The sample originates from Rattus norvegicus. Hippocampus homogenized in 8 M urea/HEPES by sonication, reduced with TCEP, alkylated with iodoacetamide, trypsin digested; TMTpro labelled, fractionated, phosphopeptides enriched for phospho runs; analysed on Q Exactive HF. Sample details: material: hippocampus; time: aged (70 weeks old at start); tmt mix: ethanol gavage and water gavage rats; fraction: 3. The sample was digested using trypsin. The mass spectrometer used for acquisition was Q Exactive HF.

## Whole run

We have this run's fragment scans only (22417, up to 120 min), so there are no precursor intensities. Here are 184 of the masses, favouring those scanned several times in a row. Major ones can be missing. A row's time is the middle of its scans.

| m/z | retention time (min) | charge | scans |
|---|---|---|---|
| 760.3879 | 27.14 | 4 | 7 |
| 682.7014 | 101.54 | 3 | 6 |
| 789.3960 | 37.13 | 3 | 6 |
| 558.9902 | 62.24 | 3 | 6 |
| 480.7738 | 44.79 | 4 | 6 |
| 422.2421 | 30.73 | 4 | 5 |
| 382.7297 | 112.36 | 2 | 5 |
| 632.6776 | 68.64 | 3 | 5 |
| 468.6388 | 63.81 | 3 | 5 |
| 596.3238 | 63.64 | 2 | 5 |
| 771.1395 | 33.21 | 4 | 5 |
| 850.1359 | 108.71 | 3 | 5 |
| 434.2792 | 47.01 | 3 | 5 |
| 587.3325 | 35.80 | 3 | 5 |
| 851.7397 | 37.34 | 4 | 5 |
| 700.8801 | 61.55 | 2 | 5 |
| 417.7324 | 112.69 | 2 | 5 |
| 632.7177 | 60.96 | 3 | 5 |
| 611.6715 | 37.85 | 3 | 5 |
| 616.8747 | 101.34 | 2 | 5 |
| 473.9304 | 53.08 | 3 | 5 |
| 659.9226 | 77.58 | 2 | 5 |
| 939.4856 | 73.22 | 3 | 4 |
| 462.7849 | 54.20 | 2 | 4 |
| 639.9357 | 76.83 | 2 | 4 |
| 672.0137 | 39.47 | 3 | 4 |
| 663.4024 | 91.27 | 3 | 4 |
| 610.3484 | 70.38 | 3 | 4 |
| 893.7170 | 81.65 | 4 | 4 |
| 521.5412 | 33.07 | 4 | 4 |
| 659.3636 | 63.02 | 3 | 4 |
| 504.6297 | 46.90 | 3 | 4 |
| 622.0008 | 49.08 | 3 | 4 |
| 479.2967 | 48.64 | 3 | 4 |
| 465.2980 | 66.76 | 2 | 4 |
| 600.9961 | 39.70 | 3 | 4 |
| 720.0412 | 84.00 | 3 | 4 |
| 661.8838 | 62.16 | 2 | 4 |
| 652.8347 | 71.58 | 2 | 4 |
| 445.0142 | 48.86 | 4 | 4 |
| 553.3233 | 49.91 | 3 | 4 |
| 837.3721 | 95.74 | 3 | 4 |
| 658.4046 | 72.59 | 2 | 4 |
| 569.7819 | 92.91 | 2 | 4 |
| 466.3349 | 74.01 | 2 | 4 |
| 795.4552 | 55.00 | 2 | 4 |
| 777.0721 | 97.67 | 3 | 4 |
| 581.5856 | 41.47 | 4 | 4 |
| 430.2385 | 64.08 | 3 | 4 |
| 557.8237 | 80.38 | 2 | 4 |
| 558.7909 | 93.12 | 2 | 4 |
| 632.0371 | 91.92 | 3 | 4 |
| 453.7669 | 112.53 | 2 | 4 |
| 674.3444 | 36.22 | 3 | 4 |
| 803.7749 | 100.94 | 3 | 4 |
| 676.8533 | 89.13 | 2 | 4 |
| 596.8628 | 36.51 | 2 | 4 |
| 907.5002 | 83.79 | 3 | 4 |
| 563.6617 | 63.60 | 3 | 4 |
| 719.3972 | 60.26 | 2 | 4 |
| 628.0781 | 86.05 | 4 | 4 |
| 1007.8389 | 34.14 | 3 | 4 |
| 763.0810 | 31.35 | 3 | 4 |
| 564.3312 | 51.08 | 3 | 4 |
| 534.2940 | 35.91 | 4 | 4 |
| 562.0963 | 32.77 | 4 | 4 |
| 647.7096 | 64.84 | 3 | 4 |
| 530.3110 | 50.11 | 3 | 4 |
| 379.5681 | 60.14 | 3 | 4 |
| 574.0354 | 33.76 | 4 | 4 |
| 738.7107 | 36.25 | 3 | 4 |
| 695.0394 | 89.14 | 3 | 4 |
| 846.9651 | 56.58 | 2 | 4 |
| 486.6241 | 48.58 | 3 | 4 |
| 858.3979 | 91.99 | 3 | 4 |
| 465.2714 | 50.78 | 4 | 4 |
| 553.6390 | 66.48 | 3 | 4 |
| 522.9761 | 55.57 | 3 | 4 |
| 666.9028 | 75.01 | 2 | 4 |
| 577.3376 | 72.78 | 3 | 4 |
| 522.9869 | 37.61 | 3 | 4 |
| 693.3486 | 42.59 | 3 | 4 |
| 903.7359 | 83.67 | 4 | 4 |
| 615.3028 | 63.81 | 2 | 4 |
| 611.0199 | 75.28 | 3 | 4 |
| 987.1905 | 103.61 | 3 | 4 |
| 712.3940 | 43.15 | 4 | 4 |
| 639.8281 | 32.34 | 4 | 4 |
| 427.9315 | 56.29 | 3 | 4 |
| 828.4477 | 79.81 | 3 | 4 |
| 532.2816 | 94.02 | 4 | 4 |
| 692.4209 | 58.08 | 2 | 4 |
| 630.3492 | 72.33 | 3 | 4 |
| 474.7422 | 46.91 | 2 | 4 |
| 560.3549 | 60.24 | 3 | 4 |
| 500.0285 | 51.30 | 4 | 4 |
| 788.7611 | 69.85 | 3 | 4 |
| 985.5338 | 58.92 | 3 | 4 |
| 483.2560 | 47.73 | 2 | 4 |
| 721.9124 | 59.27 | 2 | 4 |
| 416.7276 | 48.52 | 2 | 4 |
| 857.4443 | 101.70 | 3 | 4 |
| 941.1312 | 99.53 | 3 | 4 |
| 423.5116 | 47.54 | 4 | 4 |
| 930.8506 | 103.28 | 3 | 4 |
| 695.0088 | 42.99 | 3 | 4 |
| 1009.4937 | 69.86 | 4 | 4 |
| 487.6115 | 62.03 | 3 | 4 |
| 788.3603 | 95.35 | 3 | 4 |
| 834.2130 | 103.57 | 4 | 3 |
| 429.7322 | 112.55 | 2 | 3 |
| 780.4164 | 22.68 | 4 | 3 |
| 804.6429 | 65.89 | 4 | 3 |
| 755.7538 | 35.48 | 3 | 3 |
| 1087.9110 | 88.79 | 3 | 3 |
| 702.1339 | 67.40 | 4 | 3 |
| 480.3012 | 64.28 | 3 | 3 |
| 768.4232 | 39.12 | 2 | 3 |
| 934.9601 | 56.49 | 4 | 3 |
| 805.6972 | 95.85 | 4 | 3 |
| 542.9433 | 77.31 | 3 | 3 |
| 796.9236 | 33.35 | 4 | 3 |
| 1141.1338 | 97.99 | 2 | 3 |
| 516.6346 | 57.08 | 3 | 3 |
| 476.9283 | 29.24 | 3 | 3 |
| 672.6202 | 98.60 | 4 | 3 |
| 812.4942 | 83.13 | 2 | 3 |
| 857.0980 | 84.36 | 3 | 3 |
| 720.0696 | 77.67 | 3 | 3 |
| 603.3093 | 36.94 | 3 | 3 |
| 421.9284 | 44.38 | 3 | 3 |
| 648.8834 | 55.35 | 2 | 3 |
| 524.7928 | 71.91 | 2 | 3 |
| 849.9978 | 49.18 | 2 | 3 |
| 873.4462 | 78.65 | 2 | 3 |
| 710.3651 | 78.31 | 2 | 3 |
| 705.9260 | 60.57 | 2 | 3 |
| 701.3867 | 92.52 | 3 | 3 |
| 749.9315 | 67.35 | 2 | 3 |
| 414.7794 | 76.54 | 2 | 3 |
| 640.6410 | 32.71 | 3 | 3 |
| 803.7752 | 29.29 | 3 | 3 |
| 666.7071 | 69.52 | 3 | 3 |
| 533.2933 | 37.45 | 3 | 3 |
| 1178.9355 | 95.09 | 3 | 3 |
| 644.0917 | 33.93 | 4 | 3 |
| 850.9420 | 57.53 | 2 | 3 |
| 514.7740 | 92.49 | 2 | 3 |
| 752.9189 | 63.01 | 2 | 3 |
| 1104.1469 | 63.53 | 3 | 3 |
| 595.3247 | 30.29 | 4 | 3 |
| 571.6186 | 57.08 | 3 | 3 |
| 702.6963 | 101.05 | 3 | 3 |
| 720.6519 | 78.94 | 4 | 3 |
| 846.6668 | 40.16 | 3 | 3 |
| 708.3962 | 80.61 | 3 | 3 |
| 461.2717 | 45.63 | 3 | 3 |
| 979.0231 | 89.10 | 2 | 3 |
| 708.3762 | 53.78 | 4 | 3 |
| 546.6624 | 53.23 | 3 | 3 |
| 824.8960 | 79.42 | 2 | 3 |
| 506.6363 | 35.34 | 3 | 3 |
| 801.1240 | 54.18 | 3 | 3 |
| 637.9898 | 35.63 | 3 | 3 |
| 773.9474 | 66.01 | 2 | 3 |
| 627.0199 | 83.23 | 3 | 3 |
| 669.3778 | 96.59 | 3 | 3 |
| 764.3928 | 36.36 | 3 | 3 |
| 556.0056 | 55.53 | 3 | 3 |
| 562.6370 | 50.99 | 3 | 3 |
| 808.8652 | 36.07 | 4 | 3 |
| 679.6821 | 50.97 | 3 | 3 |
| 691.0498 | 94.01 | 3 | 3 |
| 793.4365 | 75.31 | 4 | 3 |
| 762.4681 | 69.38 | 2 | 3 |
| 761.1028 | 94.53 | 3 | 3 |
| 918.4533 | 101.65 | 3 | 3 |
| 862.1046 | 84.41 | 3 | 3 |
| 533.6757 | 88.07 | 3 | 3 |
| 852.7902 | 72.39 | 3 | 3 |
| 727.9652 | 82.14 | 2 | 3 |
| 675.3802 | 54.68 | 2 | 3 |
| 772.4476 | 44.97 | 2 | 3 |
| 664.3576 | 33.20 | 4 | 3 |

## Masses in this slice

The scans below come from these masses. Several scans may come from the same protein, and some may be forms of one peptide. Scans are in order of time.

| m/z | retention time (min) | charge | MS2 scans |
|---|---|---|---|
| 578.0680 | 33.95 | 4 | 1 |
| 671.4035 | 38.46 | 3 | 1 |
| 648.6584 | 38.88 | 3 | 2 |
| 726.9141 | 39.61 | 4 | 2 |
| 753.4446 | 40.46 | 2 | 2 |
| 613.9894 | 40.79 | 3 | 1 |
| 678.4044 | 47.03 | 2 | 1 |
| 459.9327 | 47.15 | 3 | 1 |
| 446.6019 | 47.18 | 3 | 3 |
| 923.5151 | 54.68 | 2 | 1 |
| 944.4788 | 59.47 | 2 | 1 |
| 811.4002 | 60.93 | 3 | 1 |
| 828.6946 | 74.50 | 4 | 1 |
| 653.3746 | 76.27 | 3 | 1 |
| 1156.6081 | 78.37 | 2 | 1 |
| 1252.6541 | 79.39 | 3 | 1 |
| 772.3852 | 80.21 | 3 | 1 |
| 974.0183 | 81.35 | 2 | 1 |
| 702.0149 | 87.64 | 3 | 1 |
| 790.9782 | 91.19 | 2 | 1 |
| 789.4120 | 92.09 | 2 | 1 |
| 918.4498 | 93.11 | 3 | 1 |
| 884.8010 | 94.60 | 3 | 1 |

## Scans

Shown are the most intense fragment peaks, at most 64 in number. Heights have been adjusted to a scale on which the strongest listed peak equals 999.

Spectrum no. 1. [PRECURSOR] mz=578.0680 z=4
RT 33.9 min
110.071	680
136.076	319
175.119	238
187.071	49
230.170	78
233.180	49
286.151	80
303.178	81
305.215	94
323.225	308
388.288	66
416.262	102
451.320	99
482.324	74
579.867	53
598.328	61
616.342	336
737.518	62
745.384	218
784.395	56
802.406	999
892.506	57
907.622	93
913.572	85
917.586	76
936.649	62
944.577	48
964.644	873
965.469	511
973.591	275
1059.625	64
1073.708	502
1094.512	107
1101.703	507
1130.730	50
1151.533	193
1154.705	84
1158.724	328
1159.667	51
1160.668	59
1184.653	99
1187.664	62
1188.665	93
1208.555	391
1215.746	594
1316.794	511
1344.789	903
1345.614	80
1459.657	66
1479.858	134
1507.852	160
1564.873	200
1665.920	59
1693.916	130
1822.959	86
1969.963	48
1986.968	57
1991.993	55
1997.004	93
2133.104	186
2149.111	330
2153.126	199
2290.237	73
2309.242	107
Candidates, best first:
#1 [TMTpro]-K[TMTpro]IGGHGGEYGEEALQR (0.99)
Source protein: Hemoglobin subunit alpha-1/2 (Hba1, P01946) (or a close relative)
Matched peaks: y1 = 175.119; y2 = 303.178; y3 = 416.262; y5 = 616.342; y6 = 745.384; y7 = 802.406; y8 = 965.469; y9 = 1094.512; y10 = 1151.533; y11 = 1208.555; y12 = 1345.614; y14 = 1459.657; b1 = 737.518; b3 = 907.622; b4 = 964.644; b5 = 1101.703; b6 = 1158.724; b6++ = 579.867; b7 = 1215.746; b8 = 1344.789; b9 = 1507.852; b10 = 1564.873; b11 = 1693.916; b12 = 1822.959; y2-NH3 = 286.151; y5-H2O = 598.328; y7-H2O = 784.395; a4 = 936.649; a5 = 1073.708; a6 = 1130.730; a8 = 1316.794; a9 = 1479.858; a11 = 1665.920; precursor = 2309.242; internal-GE = 187.071; imm. H = 110.071; imm. Y = 136.076; cleaved tag = 305.215

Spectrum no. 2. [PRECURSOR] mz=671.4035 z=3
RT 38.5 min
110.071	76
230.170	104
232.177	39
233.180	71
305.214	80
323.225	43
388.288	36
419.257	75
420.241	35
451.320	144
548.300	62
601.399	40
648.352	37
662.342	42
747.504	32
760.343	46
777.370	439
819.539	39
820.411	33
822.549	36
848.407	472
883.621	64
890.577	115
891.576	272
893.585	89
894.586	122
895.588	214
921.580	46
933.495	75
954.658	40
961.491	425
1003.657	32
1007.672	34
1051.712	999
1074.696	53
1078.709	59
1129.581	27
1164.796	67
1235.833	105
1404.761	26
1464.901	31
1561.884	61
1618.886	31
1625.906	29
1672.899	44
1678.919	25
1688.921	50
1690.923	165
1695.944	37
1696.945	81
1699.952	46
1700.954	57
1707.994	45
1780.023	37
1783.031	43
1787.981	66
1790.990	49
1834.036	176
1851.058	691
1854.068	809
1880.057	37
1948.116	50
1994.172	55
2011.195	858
Candidates, best first:
#1 [TMTpro]-NENDAIPAK[TMTpro]K[TMTpro] (0.99)
Source protein: Afadin (Afdn, O35889)
Matched peaks: y1 = 451.320; y2 = 883.621; y3 = 954.658; y4 = 1051.712; y5 = 1164.796; y6 = 1235.833; y8 = 1464.901; b1 = 419.257; b2 = 548.300; b3 = 662.342; b4 = 777.370; b5 = 848.407; b6 = 961.491; b8 = 1129.581; b9 = 1561.884; b4-NH3 = 760.343; a5 = 820.411; a6 = 933.495; internal-PAK[TMTpro] = 601.399; cleaved tag = 305.214

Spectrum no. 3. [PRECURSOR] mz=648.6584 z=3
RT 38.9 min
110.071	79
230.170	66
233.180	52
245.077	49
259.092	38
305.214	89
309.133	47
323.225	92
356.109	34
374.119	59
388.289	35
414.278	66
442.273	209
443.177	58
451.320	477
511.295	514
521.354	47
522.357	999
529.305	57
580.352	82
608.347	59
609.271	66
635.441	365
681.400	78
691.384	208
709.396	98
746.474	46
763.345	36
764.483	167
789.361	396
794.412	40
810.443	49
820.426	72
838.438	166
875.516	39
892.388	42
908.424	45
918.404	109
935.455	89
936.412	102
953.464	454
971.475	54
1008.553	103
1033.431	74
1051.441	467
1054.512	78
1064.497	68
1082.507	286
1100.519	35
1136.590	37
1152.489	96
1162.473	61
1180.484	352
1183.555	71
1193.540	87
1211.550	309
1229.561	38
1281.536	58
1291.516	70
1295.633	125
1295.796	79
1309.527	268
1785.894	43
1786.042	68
Candidates, best first:
#1 [TMTpro]-HS[Phospho]PTEDEEIAK[TMTpro] (0.95)
Source protein: Microtubule-associated protein 1B (Map1b, P15205)
Matched peaks: y1 = 451.320; y2 = 522.357; y3 = 635.441; y4 = 764.483; y6 = 1008.553; b1 = 442.273; b2 = 609.271; b5 = 936.412; b6 = 1051.441; b7 = 1180.484; b8 = 1309.527; y4-H2O = 746.474; y5-H2O = 875.516; b2-H3PO4 = 511.295; b3-H3PO4 = 608.347; b4-H3PO4 = 709.396; b4-H2O = 789.361; b5-H3PO4 = 838.438; b5-H2O = 918.404; b6-H3PO4 = 953.464; b6-H2O = 1033.431; b7-H3PO4 = 1082.507; b7-H2O = 1162.473; b8-H3PO4 = 1211.550; b8-H2O = 1291.516; a1 = 414.278; a5 = 908.424; a7 = 1152.489; a8 = 1281.536; internal-ED = 245.077; internal-EE = 259.092; internal-EDE-H2O = 356.109; internal-EDE = 374.119; internal-PTED = 443.177; imm. H = 110.071; cleaved tag = 305.214

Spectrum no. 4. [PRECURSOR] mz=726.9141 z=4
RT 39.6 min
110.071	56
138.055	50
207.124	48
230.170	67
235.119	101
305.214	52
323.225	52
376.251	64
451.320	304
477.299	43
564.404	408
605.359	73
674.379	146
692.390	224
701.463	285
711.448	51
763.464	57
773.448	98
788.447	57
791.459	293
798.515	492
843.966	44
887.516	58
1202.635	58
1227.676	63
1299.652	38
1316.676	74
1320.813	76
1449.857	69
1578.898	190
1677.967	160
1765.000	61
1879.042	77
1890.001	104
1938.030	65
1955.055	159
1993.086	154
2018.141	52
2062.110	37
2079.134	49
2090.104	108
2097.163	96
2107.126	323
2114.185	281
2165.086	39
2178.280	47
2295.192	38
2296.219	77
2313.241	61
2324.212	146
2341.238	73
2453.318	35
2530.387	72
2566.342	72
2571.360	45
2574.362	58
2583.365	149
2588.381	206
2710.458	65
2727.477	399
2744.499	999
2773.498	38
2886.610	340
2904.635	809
Candidates, best first:
#1 [TMTpro]-ATQSVPK[TMTpro]EEVSNNNPHLK[TMTpro] (0.99)
Source protein: GrpE protein homolog 1, mitochondrial (Grpel1, P97576)
Matched peaks: y1 = 451.320; y2 = 564.404; y3 = 701.463; y4 = 798.515; y8 = 1227.676; y13 = 2114.185; b1 = 376.251; b2 = 477.299; b3 = 605.359; b4 = 692.390; b5 = 791.459; b7 = 1320.813; b8 = 1449.857; b9 = 1578.898; b10 = 1677.967; b11 = 1765.000; b12 = 1879.042; b13 = 1993.086; b14 = 2107.126; b16 = 2341.238; y13-NH3 = 2097.163; b4-H2O = 674.379; b5-H2O = 773.448; b14-NH3 = 2090.104; b16-NH3 = 2324.212; a5 = 763.464; a14 = 2079.134; a16 = 2313.241; precursor = 2904.635; internal-PH-CO = 207.124; internal-PH = 235.119; internal-PK[TMTpro]EE = 788.447; internal-PK[TMTpro]EEV = 887.516; imm. H = 110.071; cleaved tag = 305.214

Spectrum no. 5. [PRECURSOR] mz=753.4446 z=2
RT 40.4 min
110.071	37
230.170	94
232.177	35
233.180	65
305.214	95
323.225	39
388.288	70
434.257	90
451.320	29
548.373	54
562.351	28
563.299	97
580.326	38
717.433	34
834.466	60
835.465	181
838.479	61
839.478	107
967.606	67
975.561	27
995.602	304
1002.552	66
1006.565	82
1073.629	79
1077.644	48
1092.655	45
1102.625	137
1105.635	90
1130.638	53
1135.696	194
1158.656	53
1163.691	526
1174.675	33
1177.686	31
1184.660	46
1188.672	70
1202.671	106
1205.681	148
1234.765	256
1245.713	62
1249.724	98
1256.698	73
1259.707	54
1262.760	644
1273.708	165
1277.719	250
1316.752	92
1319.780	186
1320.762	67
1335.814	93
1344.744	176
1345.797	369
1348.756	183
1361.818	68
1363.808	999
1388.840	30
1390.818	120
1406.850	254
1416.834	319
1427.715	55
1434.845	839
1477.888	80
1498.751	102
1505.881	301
Candidates, best first:
#1 [TMTpro]-VAPSPSDPK[TMTpro] (0.60)
#2 other (0.40)
Source protein: Cap-specific mRNA (nucleoside-2'-O-)-methyltransferase 1 (Cmtr1, Q5U2Z5), if the peptide is right
Matched peaks: y1 = 451.320; y2 = 548.373; y8 = 1102.625; precursor = 1505.881; cleaved tag = 305.214

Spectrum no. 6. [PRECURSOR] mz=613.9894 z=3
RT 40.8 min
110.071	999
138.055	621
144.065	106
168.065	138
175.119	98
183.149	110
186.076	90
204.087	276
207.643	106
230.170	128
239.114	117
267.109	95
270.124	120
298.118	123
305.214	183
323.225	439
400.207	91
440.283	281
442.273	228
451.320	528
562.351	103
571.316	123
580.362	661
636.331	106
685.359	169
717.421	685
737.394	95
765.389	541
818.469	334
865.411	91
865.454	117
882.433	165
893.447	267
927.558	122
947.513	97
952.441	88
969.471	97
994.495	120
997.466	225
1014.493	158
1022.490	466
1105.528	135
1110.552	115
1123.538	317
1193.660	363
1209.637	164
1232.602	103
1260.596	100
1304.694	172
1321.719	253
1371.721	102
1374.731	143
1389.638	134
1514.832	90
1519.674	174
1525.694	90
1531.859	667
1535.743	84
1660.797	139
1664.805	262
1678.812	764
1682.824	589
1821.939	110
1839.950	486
Candidates, best first:
#1 [TMTpro]-E[Dehydrated]WYQETHEK[TMTpro] (0.85)
#2 other (0.15)
Source protein: Microtubule-associated protein 1B (Map1b, P15205)
Matched peaks: y1 = 451.320; y2 = 580.362; y3 = 717.421; y4 = 818.469; y5 = 947.513; b3 = 765.389; b4 = 893.447; b5 = 1022.490; b6 = 1123.538; b7 = 1260.596; b8 = 1389.638; y2-H2O = 562.351; b6-H2O = 1105.528; a3 = 737.394; a4 = 865.454; a5 = 994.495; a7 = 1232.602; precursor = 1839.950; imm. H = 110.071; cleaved tag = 305.214

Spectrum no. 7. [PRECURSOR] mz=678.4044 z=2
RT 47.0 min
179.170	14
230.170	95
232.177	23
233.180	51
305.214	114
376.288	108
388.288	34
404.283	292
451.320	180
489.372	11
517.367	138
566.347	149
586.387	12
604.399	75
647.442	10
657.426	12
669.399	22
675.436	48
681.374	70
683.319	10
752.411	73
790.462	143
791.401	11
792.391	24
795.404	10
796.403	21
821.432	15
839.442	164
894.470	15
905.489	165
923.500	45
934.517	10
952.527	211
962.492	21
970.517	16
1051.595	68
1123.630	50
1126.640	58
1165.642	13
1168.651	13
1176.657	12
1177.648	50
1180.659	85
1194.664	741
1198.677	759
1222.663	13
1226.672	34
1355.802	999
Candidates, best first:
#1 [TMTpro]-VLSADDK[TMTpro] (0.99)
Source protein: Hemoglobin subunit alpha-1/2 (Hba1, P01946) (or a close relative)
Matched peaks: y1 = 451.320; y2 = 566.347; y3 = 681.374; y4 = 752.411; y5 = 839.442; y6 = 952.527; b1 = 404.283; b2 = 517.367; b3 = 604.399; b4 = 675.436; b5 = 790.462; b6 = 905.489; y5-H2O = 821.432; y6-H2O = 934.517; b3-H2O = 586.387; b4-H2O = 657.426; a1 = 376.288; a2 = 489.372; a4 = 647.442; precursor-H2O++ = 669.399; precursor = 1355.802; cleaved tag = 305.214

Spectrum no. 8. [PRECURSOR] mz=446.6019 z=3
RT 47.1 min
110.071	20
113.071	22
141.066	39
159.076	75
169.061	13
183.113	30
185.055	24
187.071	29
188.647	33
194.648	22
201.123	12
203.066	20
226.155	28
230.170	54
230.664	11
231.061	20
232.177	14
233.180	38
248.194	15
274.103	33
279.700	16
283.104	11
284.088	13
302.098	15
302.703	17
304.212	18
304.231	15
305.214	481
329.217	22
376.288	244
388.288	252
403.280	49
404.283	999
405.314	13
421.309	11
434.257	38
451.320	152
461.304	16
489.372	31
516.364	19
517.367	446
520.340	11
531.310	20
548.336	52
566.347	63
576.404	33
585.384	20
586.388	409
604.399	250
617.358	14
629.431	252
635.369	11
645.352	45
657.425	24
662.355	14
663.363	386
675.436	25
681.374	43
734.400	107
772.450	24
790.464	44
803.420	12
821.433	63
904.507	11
Against scan 7, this peptide measures about 18.01 Da lighter. Recurring here: scan 7's b1, b2, b3, b4, b5 and y1. Shifted by that mass: scan 7's y2 to 548.336, y3 to 663.363, y4 to 734.400, y5 to 821.433.
Candidates, best first:
#1 [TMTpro]-VLSADD[Dehydrated]K[TMTpro] (0.55)
#2 [TMTpro]-VLSAD[Dehydrated]DK[TMTpro] (0.30)
Source protein: Hemoglobin subunit alpha-1/2 (Hba1, P01946) (or a close relative)
Matched peaks (best match): y1 = 451.320; y2 = 548.336; y3 = 663.363; y4 = 734.400; y5 = 821.433; b1 = 404.283; b2 = 517.367; b3 = 604.399; b4 = 675.436; b5 = 790.464; y2-NH3 = 531.310; y3-H2O = 645.352; y5-H2O = 803.420; b3-H2O = 586.388; b4-H2O = 657.425; b5-H2O = 772.450; a1 = 376.288; a2 = 489.372; a3 = 576.404; internal-SA-H2O = 141.066; internal-SA = 159.076; internal-LS-H2O = 183.113; internal-AD = 187.071; internal-LS = 201.123; internal-SAD = 274.103; internal-ADD[Dehydrated] = 284.088; cleaved tag = 305.214

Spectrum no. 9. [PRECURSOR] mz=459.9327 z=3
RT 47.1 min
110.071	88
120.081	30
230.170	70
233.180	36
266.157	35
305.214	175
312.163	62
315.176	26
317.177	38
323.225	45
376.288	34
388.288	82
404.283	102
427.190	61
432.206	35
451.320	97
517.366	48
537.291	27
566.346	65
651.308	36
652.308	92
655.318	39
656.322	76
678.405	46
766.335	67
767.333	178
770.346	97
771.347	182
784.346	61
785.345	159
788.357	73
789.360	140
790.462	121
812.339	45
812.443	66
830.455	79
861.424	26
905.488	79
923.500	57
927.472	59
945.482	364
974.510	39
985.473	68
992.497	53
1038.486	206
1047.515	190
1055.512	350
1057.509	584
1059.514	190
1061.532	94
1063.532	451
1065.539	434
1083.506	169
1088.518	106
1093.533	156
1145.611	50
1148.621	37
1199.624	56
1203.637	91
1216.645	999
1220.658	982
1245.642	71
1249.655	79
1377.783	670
Candidates, best first:
#1 [TMTpro]-VLSADDK[TMTpro] with a sodium ion in place of a proton (+21.982 Da); the site is not settled (0.35)
#2 other (0.65)
Source protein: Hemoglobin subunit alpha-1/2 (Hba1, P01946) (or a close relative), if the peptide is right
Matched peaks: y1 = 451.320; y2 = 566.346; y5 = 861.424; y6 = 974.510; b1 = 404.283; b2 = 517.366; b5 = 812.443; b6 = 927.472; a1 = 376.288; precursor = 1377.783; cleaved tag = 305.214

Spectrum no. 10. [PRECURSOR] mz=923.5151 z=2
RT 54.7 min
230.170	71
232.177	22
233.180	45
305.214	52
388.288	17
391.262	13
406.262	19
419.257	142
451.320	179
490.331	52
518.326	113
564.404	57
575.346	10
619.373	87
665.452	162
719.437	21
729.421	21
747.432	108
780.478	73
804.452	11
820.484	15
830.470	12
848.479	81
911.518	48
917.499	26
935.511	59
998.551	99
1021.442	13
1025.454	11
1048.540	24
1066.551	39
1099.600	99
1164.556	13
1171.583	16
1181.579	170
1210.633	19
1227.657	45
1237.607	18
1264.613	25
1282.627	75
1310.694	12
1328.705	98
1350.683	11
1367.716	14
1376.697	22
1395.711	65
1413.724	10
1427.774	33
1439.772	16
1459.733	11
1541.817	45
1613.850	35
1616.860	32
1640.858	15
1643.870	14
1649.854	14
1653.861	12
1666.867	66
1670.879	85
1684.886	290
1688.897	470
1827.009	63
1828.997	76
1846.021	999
Candidates, best first:
#1 [TMTpro]-NVTQTSMDTLK[TMTpro] (0.99)
Source protein: Rab3 GTPase-activating protein non-catalytic subunit (Rab3gap2, Q5U1Z0)
Matched peaks: y1 = 451.320; y2 = 564.404; y3 = 665.452; y4 = 780.478; y5 = 911.518; y6 = 998.551; y7 = 1099.600; y8 = 1227.657; y9 = 1328.705; y10 = 1427.774; b1 = 419.257; b2 = 518.326; b3 = 619.373; b4 = 747.432; b5 = 848.479; b6 = 935.511; b7 = 1066.551; b8 = 1181.579; b9 = 1282.627; b10 = 1395.711; y8-NH3 = 1210.633; y9-H2O = 1310.694; b4-H2O = 729.421; b5-H2O = 830.470; b6-H2O = 917.499; b7-H2O = 1048.540; b8-NH3 = 1164.556; b9-H2O = 1264.613; a1 = 391.262; a2 = 490.331; a4 = 719.437; a5 = 820.484; a10 = 1367.716; precursor = 1846.021; cleaved tag = 305.214

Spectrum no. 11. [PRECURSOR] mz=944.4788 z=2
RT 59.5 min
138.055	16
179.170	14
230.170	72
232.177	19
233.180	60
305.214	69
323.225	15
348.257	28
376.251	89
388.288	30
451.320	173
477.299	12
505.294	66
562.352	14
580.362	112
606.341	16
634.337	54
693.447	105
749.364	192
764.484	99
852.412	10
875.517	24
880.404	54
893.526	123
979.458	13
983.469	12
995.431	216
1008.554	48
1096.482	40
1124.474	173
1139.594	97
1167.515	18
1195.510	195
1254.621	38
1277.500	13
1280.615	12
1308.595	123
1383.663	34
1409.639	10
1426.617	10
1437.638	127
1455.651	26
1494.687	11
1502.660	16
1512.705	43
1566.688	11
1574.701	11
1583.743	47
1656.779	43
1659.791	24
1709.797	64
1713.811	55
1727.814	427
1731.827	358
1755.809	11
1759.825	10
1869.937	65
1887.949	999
Candidates, best first:
#1 [TMTpro]-AEEDMDEALEK[TMTpro] (0.99)
Source protein: Microtubule-associated protein 1B (Map1b, P15205)
Matched peaks: y1 = 451.320; y2 = 580.362; y3 = 693.447; y4 = 764.484; y5 = 893.526; y6 = 1008.554; y7 = 1139.594; y8 = 1254.621; y9 = 1383.663; y10 = 1512.705; b1 = 376.251; b2 = 505.294; b3 = 634.337; b4 = 749.364; b5 = 880.404; b6 = 995.431; b7 = 1124.474; b8 = 1195.510; b9 = 1308.595; b10 = 1437.638; y2-H2O = 562.352; y5-H2O = 875.517; y10-H2O = 1494.687; a1 = 348.257; a2 = 477.299; a3 = 606.341; a5 = 852.412; a7 = 1096.482; a8 = 1167.515; a10 = 1409.639; precursor = 1887.949; cleaved tag = 305.214

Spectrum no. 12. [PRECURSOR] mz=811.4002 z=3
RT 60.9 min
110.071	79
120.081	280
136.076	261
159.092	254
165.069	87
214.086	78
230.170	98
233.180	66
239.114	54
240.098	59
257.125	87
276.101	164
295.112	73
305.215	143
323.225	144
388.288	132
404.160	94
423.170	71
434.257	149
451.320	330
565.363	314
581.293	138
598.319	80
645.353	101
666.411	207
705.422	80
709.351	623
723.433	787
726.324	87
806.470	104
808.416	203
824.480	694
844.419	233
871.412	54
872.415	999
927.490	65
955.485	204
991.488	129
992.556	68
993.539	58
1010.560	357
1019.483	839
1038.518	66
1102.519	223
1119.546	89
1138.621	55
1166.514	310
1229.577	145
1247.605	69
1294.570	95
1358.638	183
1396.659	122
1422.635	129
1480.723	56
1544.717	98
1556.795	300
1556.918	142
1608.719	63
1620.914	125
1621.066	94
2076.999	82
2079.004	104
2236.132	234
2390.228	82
Candidates, best first:
#1 [TMTpro]-EM[Oxidation]QYFM[Oxidation]QQWTGTNK[TMTpro] (0.99)
Source protein: Microtubule-associated protein 1B (Map1b, P15205)
Matched peaks: y1 = 451.320; y2 = 565.363; y3 = 666.411; y4 = 723.433; y5 = 824.480; y6 = 1010.560; y7 = 1138.621; b1 = 434.257; b2 = 581.293; b3 = 709.351; b4 = 872.415; b5 = 1019.483; b6 = 1166.514; b7 = 1294.570; b8 = 1422.635; b9 = 1608.719; y4-H2O = 705.422; y5-H2O = 806.470; y6-H2O = 992.556; y6-NH3 = 993.539; b3-CH4SO = 645.353; b4-CH4SO = 808.416; b5-CH4SO = 955.485; b6-CH4SO = 1102.519; b8-CH4SO = 1358.638; b9-CH4SO = 1544.717; a4 = 844.419; a5 = 991.488; internal-QQ = 257.125; internal-M[Oxidation]Q = 276.101; internal-FM[Oxidation] = 295.112; internal-M[Oxidation]QQ = 404.160; internal-FM[Oxidation]Q = 423.170; imm. F = 120.081; imm. Y = 136.076; imm. W = 159.092; cleaved tag = 305.215

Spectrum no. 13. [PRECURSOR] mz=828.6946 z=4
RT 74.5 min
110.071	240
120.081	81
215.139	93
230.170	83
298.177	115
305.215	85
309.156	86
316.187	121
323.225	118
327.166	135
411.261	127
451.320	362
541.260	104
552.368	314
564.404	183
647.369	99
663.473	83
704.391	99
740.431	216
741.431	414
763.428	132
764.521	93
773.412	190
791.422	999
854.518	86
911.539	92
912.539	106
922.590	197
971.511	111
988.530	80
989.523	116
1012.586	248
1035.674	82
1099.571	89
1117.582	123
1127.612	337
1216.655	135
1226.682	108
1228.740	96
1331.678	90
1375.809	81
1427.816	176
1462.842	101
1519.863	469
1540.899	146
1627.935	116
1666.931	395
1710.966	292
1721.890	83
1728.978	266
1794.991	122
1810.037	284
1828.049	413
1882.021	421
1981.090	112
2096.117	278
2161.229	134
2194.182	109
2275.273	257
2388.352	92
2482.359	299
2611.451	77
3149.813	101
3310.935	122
Candidates, best first:
#1 [TMTpro]-LGGDGSPTQVDVSQFGSFK[TMTpro]EDTK[TMTpro] (0.99)
Source protein: Microtubule-associated protein 1B (Map1b, P15205)
Matched peaks: y1 = 451.320; y2 = 552.368; y5 = 1228.740; y6 = 1375.809; y7 = 1462.842; y8 = 1519.863; y9 = 1666.931; y10 = 1794.991; y11 = 1882.021; y12 = 1981.090; y13 = 2096.117; b4 = 647.369; b5 = 704.391; b6 = 791.422; b8 = 989.523; b9 = 1117.582; b10 = 1216.655; b11 = 1331.678; b6-H2O = 773.412; b8-H2O = 971.511; b9-H2O = 1099.571; a6 = 763.428; internal-PTQ-H2O = 309.156; internal-PTQ = 327.166; internal-PTQVD = 541.260; imm. F = 120.081; cleaved tag = 305.215

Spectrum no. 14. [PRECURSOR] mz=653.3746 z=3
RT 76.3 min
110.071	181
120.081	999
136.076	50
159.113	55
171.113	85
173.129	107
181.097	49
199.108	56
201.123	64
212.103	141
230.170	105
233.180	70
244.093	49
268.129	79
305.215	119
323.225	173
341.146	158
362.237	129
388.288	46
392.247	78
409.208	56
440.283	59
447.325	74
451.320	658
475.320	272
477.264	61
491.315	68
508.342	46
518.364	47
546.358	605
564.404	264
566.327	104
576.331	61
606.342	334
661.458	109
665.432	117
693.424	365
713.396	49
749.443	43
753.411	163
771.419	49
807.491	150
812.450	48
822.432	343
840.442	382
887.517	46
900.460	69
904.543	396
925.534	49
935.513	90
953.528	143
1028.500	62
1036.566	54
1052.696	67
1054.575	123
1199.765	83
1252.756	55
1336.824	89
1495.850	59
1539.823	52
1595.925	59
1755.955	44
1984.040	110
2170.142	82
Candidates, best first:
#1 [TMTpro]-SVN[Deamidated]FSLTPNEIK[TMTpro] (0.99)
Source protein: Microtubule-associated protein 1B (Map1b, P15205)
Matched peaks: y1 = 451.320; y2 = 564.404; y4 = 807.491; y5 = 904.543; b1 = 392.247; b2 = 491.315; b3 = 606.342; b4 = 753.411; b5 = 840.442; b6 = 953.528; b7 = 1054.575; y5-NH3 = 887.517; b5-H2O = 822.432; b6-H2O = 935.513; b7-H2O = 1036.566; a5 = 812.450; a6 = 925.534; internal-TP-CO = 171.113; internal-SL-CO = 173.129; internal-TP-H2O = 181.097; internal-TP = 199.108; internal-SL = 201.123; internal-PN = 212.103; internal-NE = 244.093; internal-PNE = 341.146; imm. F = 120.081; cleaved tag = 305.215

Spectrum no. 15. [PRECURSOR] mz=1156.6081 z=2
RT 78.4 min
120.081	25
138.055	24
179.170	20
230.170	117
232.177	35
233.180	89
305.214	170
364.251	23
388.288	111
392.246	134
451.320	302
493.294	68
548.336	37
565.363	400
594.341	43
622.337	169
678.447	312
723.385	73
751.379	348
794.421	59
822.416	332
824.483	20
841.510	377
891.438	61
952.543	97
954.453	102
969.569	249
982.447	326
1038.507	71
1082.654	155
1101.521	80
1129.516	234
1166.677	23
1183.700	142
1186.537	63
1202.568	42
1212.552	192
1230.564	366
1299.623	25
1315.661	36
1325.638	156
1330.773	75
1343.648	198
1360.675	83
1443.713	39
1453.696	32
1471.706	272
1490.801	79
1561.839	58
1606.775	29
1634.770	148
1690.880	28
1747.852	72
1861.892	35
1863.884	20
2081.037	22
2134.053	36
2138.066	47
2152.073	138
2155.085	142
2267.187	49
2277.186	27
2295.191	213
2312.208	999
Candidates, best first:
#1 [TMTpro]-STEEAC[Carbamidomethyl]FTLQYLNK[TMTpro] (0.99)
Source protein: Microtubule-associated protein 1B (Map1b, P15205)
Matched peaks: y1 = 451.320; y2 = 565.363; y3 = 678.447; y4 = 841.510; y5 = 969.569; y6 = 1082.654; y7 = 1183.700; y8 = 1330.773; y9 = 1490.801; y10 = 1561.839; y11 = 1690.880; b1 = 392.246; b2 = 493.294; b3 = 622.337; b4 = 751.379; b5 = 822.416; b6 = 982.447; b7 = 1129.516; b8 = 1230.564; b9 = 1343.648; b10 = 1471.706; b11 = 1634.770; b12 = 1747.852; b13 = 1861.892; y2-NH3 = 548.336; y4-NH3 = 824.483; y5-NH3 = 952.543; y7-NH3 = 1166.677; b8-H2O = 1212.552; b9-H2O = 1325.638; b10-H2O = 1453.696; a1 = 364.251; a3 = 594.341; a4 = 723.385; a5 = 794.421; a6 = 954.453; a7 = 1101.521; a8 = 1202.568; a9 = 1315.661; a10 = 1443.713; a11 = 1606.775; precursor = 2312.208; imm. F = 120.081; cleaved tag = 305.214

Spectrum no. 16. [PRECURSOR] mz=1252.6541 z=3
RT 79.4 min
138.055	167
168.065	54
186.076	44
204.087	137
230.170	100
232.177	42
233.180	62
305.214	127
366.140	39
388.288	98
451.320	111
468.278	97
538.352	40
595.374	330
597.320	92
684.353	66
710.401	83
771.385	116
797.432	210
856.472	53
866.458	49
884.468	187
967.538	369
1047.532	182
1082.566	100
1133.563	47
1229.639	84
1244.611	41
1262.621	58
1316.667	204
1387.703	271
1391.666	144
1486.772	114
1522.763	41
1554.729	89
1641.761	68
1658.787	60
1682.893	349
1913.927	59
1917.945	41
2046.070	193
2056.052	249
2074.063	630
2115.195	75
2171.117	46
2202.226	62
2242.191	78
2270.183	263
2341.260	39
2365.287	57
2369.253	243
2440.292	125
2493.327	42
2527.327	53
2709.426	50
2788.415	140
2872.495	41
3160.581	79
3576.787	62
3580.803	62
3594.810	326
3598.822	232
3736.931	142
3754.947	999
Candidates, best first:
#1 [TMTpro]-YESSLYSQEYSK[TMTpro]PVVASFN[Deamidated]GLSDGSK[TMTpro] (0.99)
Source protein: Microtubule-associated protein 1B (Map1b, P15205)
Matched peaks: y1 = 451.320; y2 = 538.352; y3 = 595.374; y4 = 710.401; y5 = 797.432; y7 = 967.538; y8 = 1082.566; y9 = 1229.639; y10 = 1316.667; y11 = 1387.703; y12 = 1486.772; y14 = 1682.893; y15 = 2115.195; y16 = 2202.226; y17 = 2365.287; y20 = 2709.426; y21 = 2872.495; b1 = 468.278; b2 = 597.320; b3 = 684.353; b4 = 771.385; b5 = 884.468; b6 = 1047.532; b8 = 1262.621; b9 = 1391.666; b10 = 1554.729; b11 = 1641.761; b12 = 2074.063; b13 = 2171.117; b14 = 2270.183; b15 = 2369.253; b16 = 2440.292; b17 = 2527.327; b5-H2O = 866.458; b8-H2O = 1244.611; b12-H2O = 2056.052; a5 = 856.472; a12 = 2046.070; a14 = 2242.191; a15 = 2341.260; cleaved tag = 305.214

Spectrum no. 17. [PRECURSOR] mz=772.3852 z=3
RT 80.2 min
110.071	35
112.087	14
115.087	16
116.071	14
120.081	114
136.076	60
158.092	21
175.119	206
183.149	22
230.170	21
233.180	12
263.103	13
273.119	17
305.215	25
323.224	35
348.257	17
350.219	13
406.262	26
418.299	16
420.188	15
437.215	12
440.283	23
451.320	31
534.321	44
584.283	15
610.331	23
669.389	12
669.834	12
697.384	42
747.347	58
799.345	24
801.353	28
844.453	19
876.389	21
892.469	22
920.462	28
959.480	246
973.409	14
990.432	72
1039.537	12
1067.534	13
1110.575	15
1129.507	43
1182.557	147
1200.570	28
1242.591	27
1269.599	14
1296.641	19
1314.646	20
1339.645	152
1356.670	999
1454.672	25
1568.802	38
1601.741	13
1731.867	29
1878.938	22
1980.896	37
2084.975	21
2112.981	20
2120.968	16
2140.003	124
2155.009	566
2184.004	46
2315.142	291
Candidates, best first:
#1 [TMTpro]-TQYFDPLRNEYFFDR (0.99)
Source protein: Potassium voltage-gated channel subfamily A member 4 (Kcna4, P15385)
Matched peaks: y1 = 175.119; y3 = 437.215; y4 = 584.283; y5 = 747.347; y6 = 876.389; y7 = 990.432; y10 = 1356.670; b1 = 406.262; b2 = 534.321; b3 = 697.384; b4 = 844.453; b5 = 959.480; b10 = 1568.802; b11 = 1731.867; b12 = 1878.938; y1-NH3 = 158.092; y2-NH3 = 273.119; y3-NH3 = 420.188; y7-NH3 = 973.409; y8-NH3 = 1129.507; y9-NH3 = 1242.591; y10-NH3 = 1339.645; y10-H2O++ = 669.834; y11-NH3 = 1454.672; y12-NH3 = 1601.741; a3 = 669.389; precursor = 2315.142; internal-FD = 263.103; internal-PLRNE = 610.331; imm. R-NH3 = 112.087; imm. F = 120.081; imm. Y = 136.076; cleaved tag = 305.215

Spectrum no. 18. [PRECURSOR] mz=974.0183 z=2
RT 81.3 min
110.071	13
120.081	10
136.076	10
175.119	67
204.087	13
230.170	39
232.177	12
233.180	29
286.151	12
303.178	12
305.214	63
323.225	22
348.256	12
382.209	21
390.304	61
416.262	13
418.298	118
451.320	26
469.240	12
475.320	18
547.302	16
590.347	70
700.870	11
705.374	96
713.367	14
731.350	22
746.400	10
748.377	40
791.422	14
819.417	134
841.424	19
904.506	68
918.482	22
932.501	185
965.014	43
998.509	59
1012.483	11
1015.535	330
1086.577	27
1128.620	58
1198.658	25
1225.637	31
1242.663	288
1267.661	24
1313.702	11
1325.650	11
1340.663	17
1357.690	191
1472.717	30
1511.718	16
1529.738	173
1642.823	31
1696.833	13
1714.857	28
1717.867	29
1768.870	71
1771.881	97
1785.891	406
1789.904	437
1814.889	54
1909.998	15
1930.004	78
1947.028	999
Candidates, best first:
#1 [TMTpro]-IGDDNLPGINSMLQR (0.99)
Source protein: Microtubule-associated protein 1B (Map1b, P15205)
Matched peaks: y1 = 175.119; y2 = 303.178; y3 = 416.262; y4 = 547.302; y6 = 748.377; y8 = 918.482; y9 = 1015.535; y10 = 1128.620; y11 = 1242.663; y12 = 1357.690; y13 = 1472.717; y14 = 1529.738; b1 = 418.298; b2 = 475.320; b3 = 590.347; b4 = 705.374; b5 = 819.417; b6 = 932.501; b8 = 1086.577; b10 = 1313.702; y2-NH3 = 286.151; y6-NH3 = 731.350; y9-NH3 = 998.509; y11-NH3 = 1225.637; y12-NH3 = 1340.663; y14-H2O = 1511.718; a1 = 390.304; a5 = 791.422; a6 = 904.506; precursor-H2O++ = 965.014; precursor = 1947.028; internal-NLPG = 382.209; internal-PGINS = 469.240; cleaved tag = 305.214

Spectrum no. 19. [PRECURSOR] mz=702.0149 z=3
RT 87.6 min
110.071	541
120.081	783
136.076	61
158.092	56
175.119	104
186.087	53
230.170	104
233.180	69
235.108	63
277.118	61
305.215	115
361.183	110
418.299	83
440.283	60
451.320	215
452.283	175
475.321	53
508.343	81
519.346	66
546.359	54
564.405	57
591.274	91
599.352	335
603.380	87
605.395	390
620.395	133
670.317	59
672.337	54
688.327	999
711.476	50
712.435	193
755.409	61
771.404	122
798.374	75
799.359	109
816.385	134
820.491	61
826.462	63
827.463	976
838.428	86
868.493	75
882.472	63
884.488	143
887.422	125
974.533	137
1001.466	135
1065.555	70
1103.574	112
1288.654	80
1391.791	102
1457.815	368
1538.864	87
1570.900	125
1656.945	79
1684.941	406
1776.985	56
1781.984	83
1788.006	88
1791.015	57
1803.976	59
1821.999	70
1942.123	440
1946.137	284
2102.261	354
Candidates, best first:
#1 [TMTpro]-FFLDFENAQPTEGER (0.99)
Source protein: CYFIP related Rac1 interactor A (Cyria, A6HAQ2)
Matched peaks: y1 = 175.119; y3 = 361.183; y5 = 591.274; y6 = 688.327; y7 = 816.385; y8 = 887.422; y9 = 1001.466; b1 = 452.283; b2 = 599.352; b3 = 712.435; b4 = 827.463; b5 = 974.533; b6 = 1103.574; b8 = 1288.654; y1-NH3 = 158.092; y6-H2O = 670.317; y7-H2O = 798.374; y7-NH3 = 799.359; internal-NA = 186.087; internal-FE = 277.118; imm. F = 120.081; cleaved tag = 305.215

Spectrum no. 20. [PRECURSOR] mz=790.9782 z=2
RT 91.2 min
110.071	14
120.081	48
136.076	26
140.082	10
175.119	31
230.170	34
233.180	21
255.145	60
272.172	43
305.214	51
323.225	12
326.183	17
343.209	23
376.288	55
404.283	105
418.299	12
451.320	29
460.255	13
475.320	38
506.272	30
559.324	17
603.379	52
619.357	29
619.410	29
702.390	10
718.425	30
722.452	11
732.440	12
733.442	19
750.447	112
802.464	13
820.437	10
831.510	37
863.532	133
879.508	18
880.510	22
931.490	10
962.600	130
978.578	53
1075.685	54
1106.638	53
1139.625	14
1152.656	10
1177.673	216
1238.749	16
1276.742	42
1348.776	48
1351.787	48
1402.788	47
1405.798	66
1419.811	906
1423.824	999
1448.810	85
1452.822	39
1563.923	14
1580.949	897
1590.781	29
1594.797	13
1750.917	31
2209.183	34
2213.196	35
Candidates, best first:
#1 [TMTpro]-VAQFLVIYAPR (0.99)
Source protein: Rab3 GTPase-activating protein non-catalytic subunit (Rab3gap2, Q5U1Z0)
Matched peaks: y1 = 175.119; y2 = 272.172; y3 = 343.209; y4 = 506.272; y5 = 619.357; y6 = 718.425; y7 = 831.510; y8 = 978.578; y9 = 1106.638; y10 = 1177.673; b1 = 404.283; b2 = 475.320; b3 = 603.379; b4 = 750.447; b5 = 863.532; b6 = 962.600; b7 = 1075.685; b8 = 1238.749; y2-NH3 = 255.145; y3-NH3 = 326.183; b4-H2O = 732.440; a1 = 376.288; a4 = 722.452; precursor = 1580.949; internal-AQFL = 460.255; imm. F = 120.081; imm. Y = 136.076; cleaved tag = 305.214

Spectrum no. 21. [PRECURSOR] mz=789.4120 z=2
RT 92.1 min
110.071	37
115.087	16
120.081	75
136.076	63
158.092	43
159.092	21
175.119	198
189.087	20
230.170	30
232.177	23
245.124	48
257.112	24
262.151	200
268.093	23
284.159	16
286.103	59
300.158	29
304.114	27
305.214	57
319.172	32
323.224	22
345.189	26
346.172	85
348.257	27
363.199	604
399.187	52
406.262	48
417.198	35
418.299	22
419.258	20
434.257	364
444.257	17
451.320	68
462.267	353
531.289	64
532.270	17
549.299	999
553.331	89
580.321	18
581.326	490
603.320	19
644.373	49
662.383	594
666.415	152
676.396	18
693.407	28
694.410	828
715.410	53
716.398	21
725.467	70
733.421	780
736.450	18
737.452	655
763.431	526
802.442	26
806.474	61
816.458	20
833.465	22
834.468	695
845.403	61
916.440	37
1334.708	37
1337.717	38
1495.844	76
Candidates, best first:
#1 [TMTpro]-EFIC[Trioxidation]ALSVTSR (0.90)
Source protein: Hippocalcin-like protein 4 (Hpcal4, P35332)
Matched peaks: y1 = 175.119; y2 = 262.151; y3 = 363.199; y4 = 462.267; y5 = 549.299; y6 = 662.383; y7 = 733.421; b1 = 434.257; b2 = 581.326; b3 = 694.410; b4 = 845.403; b5 = 916.440; y1-NH3 = 158.092; y2-NH3 = 245.124; y3-H2O = 345.189; y3-NH3 = 346.172; y4-H2O = 444.257; y5-H2O = 531.289; y5-NH3 = 532.270; y6-H2O = 644.373; y7-H2O = 715.410; y7-NH3 = 716.398; b3-H2O = 676.396; a1 = 406.262; a2 = 553.331; a3 = 666.415; internal-TS = 189.087; imm. F = 120.081; cleaved tag = 305.214

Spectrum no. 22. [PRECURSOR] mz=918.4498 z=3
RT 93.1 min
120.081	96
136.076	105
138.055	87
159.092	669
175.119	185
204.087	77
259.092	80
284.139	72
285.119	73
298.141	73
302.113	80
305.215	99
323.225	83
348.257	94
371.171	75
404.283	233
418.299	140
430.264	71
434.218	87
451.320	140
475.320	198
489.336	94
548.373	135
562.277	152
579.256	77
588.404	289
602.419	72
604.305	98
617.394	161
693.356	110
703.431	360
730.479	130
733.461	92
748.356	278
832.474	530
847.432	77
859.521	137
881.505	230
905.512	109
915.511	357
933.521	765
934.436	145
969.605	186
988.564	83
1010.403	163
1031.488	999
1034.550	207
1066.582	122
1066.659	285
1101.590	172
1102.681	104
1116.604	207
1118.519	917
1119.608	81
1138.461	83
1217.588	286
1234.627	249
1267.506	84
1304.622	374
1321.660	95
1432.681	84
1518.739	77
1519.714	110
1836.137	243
Candidates, best first:
#1 [TMTpro]-VAIDETWDSQSVSPWWQQMR (0.99)
Source protein: Rab3 GTPase-activating protein non-catalytic subunit (Rab3gap2, Q5U1Z0)
Matched peaks: y1 = 175.119; y3 = 434.218; y4 = 562.277; y5 = 748.356; y6 = 934.436; y7 = 1031.488; y8 = 1118.519; y9 = 1217.588; y10 = 1304.622; y11 = 1432.681; y12 = 1519.714; b1 = 404.283; b2 = 475.320; b3 = 588.404; b4 = 703.431; b5 = 832.474; b6 = 933.521; b7 = 1119.608; b8 = 1234.627; b9 = 1321.660; b6-H2O = 915.511; b7-H2O = 1101.590; b11-H2O = 1518.739; internal-PW = 284.139; internal-WD = 302.113; internal-SPW = 371.171; imm. W = 159.092; cleaved tag = 305.215
Apparently also in the isolation window: [TMTpro]-IAQLEEELEEEQGNMEAMSDR (3+), giving b2 = 489.336; y5 = 579.256; b3 = 617.394; b4 = 730.479; b5 = 859.521; b6 = 988.564; y9 = 1010.403; y10 = 1138.461; y11 = 1267.506

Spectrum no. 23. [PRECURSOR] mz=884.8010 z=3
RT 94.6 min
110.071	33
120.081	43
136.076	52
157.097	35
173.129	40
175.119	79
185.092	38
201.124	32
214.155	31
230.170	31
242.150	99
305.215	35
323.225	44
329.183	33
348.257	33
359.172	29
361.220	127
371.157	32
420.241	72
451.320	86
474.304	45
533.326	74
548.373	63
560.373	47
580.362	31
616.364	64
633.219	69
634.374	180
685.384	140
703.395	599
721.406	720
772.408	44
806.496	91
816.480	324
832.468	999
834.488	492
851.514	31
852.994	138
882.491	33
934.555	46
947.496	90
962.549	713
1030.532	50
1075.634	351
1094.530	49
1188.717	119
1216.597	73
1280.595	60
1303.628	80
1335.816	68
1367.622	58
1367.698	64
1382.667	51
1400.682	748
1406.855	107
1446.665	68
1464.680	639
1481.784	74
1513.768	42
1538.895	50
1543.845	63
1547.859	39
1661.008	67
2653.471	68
Candidates, best first:
#1 [TMTpro]-DLTSIQLLPSGEM[Oxidation]DPNFISVR (0.99)
Source protein: Rab3 GTPase-activating protein non-catalytic subunit (Rab3gap2, Q5U1Z0)
Matched peaks: y1 = 175.119; y3 = 361.220; y4 = 474.304; y7 = 832.468; y8 = 947.496; y9 = 1094.530; y11 = 1280.595; y12 = 1367.622; y13 = 1464.680; b1 = 420.241; b2 = 533.326; b3 = 634.374; b4 = 721.406; b5 = 834.488; b6 = 962.549; b7 = 1075.634; b8 = 1188.717; y9-CH4SO = 1030.532; y11-CH4SO = 1216.597; y12-CH4SO = 1303.628; y13-CH4SO = 1400.682; y13-H2O = 1446.665; y14-CH4SO = 1513.768; b3-H2O = 616.364; b4-H2O = 703.395; b5-H2O = 816.480; a5 = 806.496; a6 = 934.555; internal-PS-CO = 157.097; internal-SI-CO = 173.129; internal-PS = 185.092; internal-SI = 201.124; internal-IQ-CO = 214.155; internal-IQ = 242.150; internal-SIQ = 329.183; internal-PNF = 359.172; internal-PSGE = 371.157; internal-PSGEM[Oxidation]D = 633.219; imm. F = 120.081; cleaved tag = 305.215

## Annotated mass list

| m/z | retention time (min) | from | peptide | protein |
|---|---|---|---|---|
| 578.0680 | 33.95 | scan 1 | [TMTpro]-K[TMTpro]IGGHGGEYGEEALQR | Hba1 (or a close relative) |
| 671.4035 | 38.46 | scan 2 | [TMTpro]-NENDAIPAK[TMTpro]K[TMTpro] | Afdn |
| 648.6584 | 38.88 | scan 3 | [TMTpro]-HS[Phospho]PTEDEEIAK[TMTpro] | Map1b |
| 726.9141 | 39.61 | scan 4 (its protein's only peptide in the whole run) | [TMTpro]-ATQSVPK[TMTpro]EEVSNNNPHLK[TMTpro] | Grpel1 (rests on one peptide) |
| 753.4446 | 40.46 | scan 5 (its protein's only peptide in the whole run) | [TMTpro]-VAPSPSDPK[TMTpro] (uncertain) | Cmtr1, if the peptide is right (rests on one peptide) |
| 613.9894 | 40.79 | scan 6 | [TMTpro]-E[Dehydrated]WYQETHEK[TMTpro] | Map1b |
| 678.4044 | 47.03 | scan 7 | [TMTpro]-VLSADDK[TMTpro] | Hba1 (or a close relative) |
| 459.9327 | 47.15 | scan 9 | [TMTpro]-VLSADDK[TMTpro] and a sodium ion in place of a proton (+21.982 Da), position not fixed by the fragments (only a guess) | Hba1 (or a close relative), if the peptide is right |
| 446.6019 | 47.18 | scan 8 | [TMTpro]-VLSADD[Dehydrated]K[TMTpro] (site uncertain) | Hba1 (or a close relative) |
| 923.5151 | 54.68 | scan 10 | [TMTpro]-NVTQTSMDTLK[TMTpro] | Rab3gap2 |
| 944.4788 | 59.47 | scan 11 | [TMTpro]-AEEDMDEALEK[TMTpro] | Map1b |
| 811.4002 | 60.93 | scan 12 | [TMTpro]-EM[Oxidation]QYFM[Oxidation]QQWTGTNK[TMTpro] | Map1b |
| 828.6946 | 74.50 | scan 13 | [TMTpro]-LGGDGSPTQVDVSQFGSFK[TMTpro]EDTK[TMTpro] | Map1b |
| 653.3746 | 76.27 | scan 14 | [TMTpro]-SVN[Deamidated]FSLTPNEIK[TMTpro] | Map1b |
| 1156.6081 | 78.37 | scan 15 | [TMTpro]-STEEAC[Carbamidomethyl]FTLQYLNK[TMTpro] | Map1b |
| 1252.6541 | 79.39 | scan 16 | [TMTpro]-YESSLYSQEYSK[TMTpro]PVVASFN[Deamidated]GLSDGSK[TMTpro] | Map1b |
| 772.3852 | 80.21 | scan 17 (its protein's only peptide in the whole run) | [TMTpro]-TQYFDPLRNEYFFDR | Kcna4 (rests on one peptide) |
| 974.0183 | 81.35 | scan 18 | [TMTpro]-IGDDNLPGINSMLQR | Map1b |
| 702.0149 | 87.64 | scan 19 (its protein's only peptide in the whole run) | [TMTpro]-FFLDFENAQPTEGER | Cyria (rests on one peptide) |
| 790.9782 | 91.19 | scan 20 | [TMTpro]-VAQFLVIYAPR | Rab3gap2 |
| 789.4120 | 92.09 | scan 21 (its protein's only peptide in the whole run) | [TMTpro]-EFIC[Trioxidation]ALSVTSR | Hpcal4 (rests on one peptide) |
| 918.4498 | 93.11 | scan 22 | [TMTpro]-VAIDETWDSQSVSPWWQQMR | Rab3gap2 |
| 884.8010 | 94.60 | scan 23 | [TMTpro]-DLTSIQLLPSGEM[Oxidation]DPNFISVR | Rab3gap2 |

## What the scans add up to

- Scans 1, 7 and 8: 2 peptides of Hemoglobin subunit alpha-1/2 (Hba1, P01946). These scans cover residues 2-8 and 17-32 of its 142 residues. Scan 9 may belong here too.
- Scans 3, 6, 11, 12, 13, 14, 15, 16 and 18: 9 peptides of Microtubule-associated protein 1B (Map1b, P15205). These scans cover residues 312-326, 377-390, 433-446, 962-972, 993-1003, 1159-1184, 1268-1279, 1489-1511 and 2424-2432 of its 2461 residues.
- Scans 10, 20, 22 and 23: 4 peptides of Rab3 GTPase-activating protein non-catalytic subunit (Rab3gap2, Q5U1Z0). These scans cover residues 459-469, 609-619, 804-823 and 1191-1211 of its 1386 residues.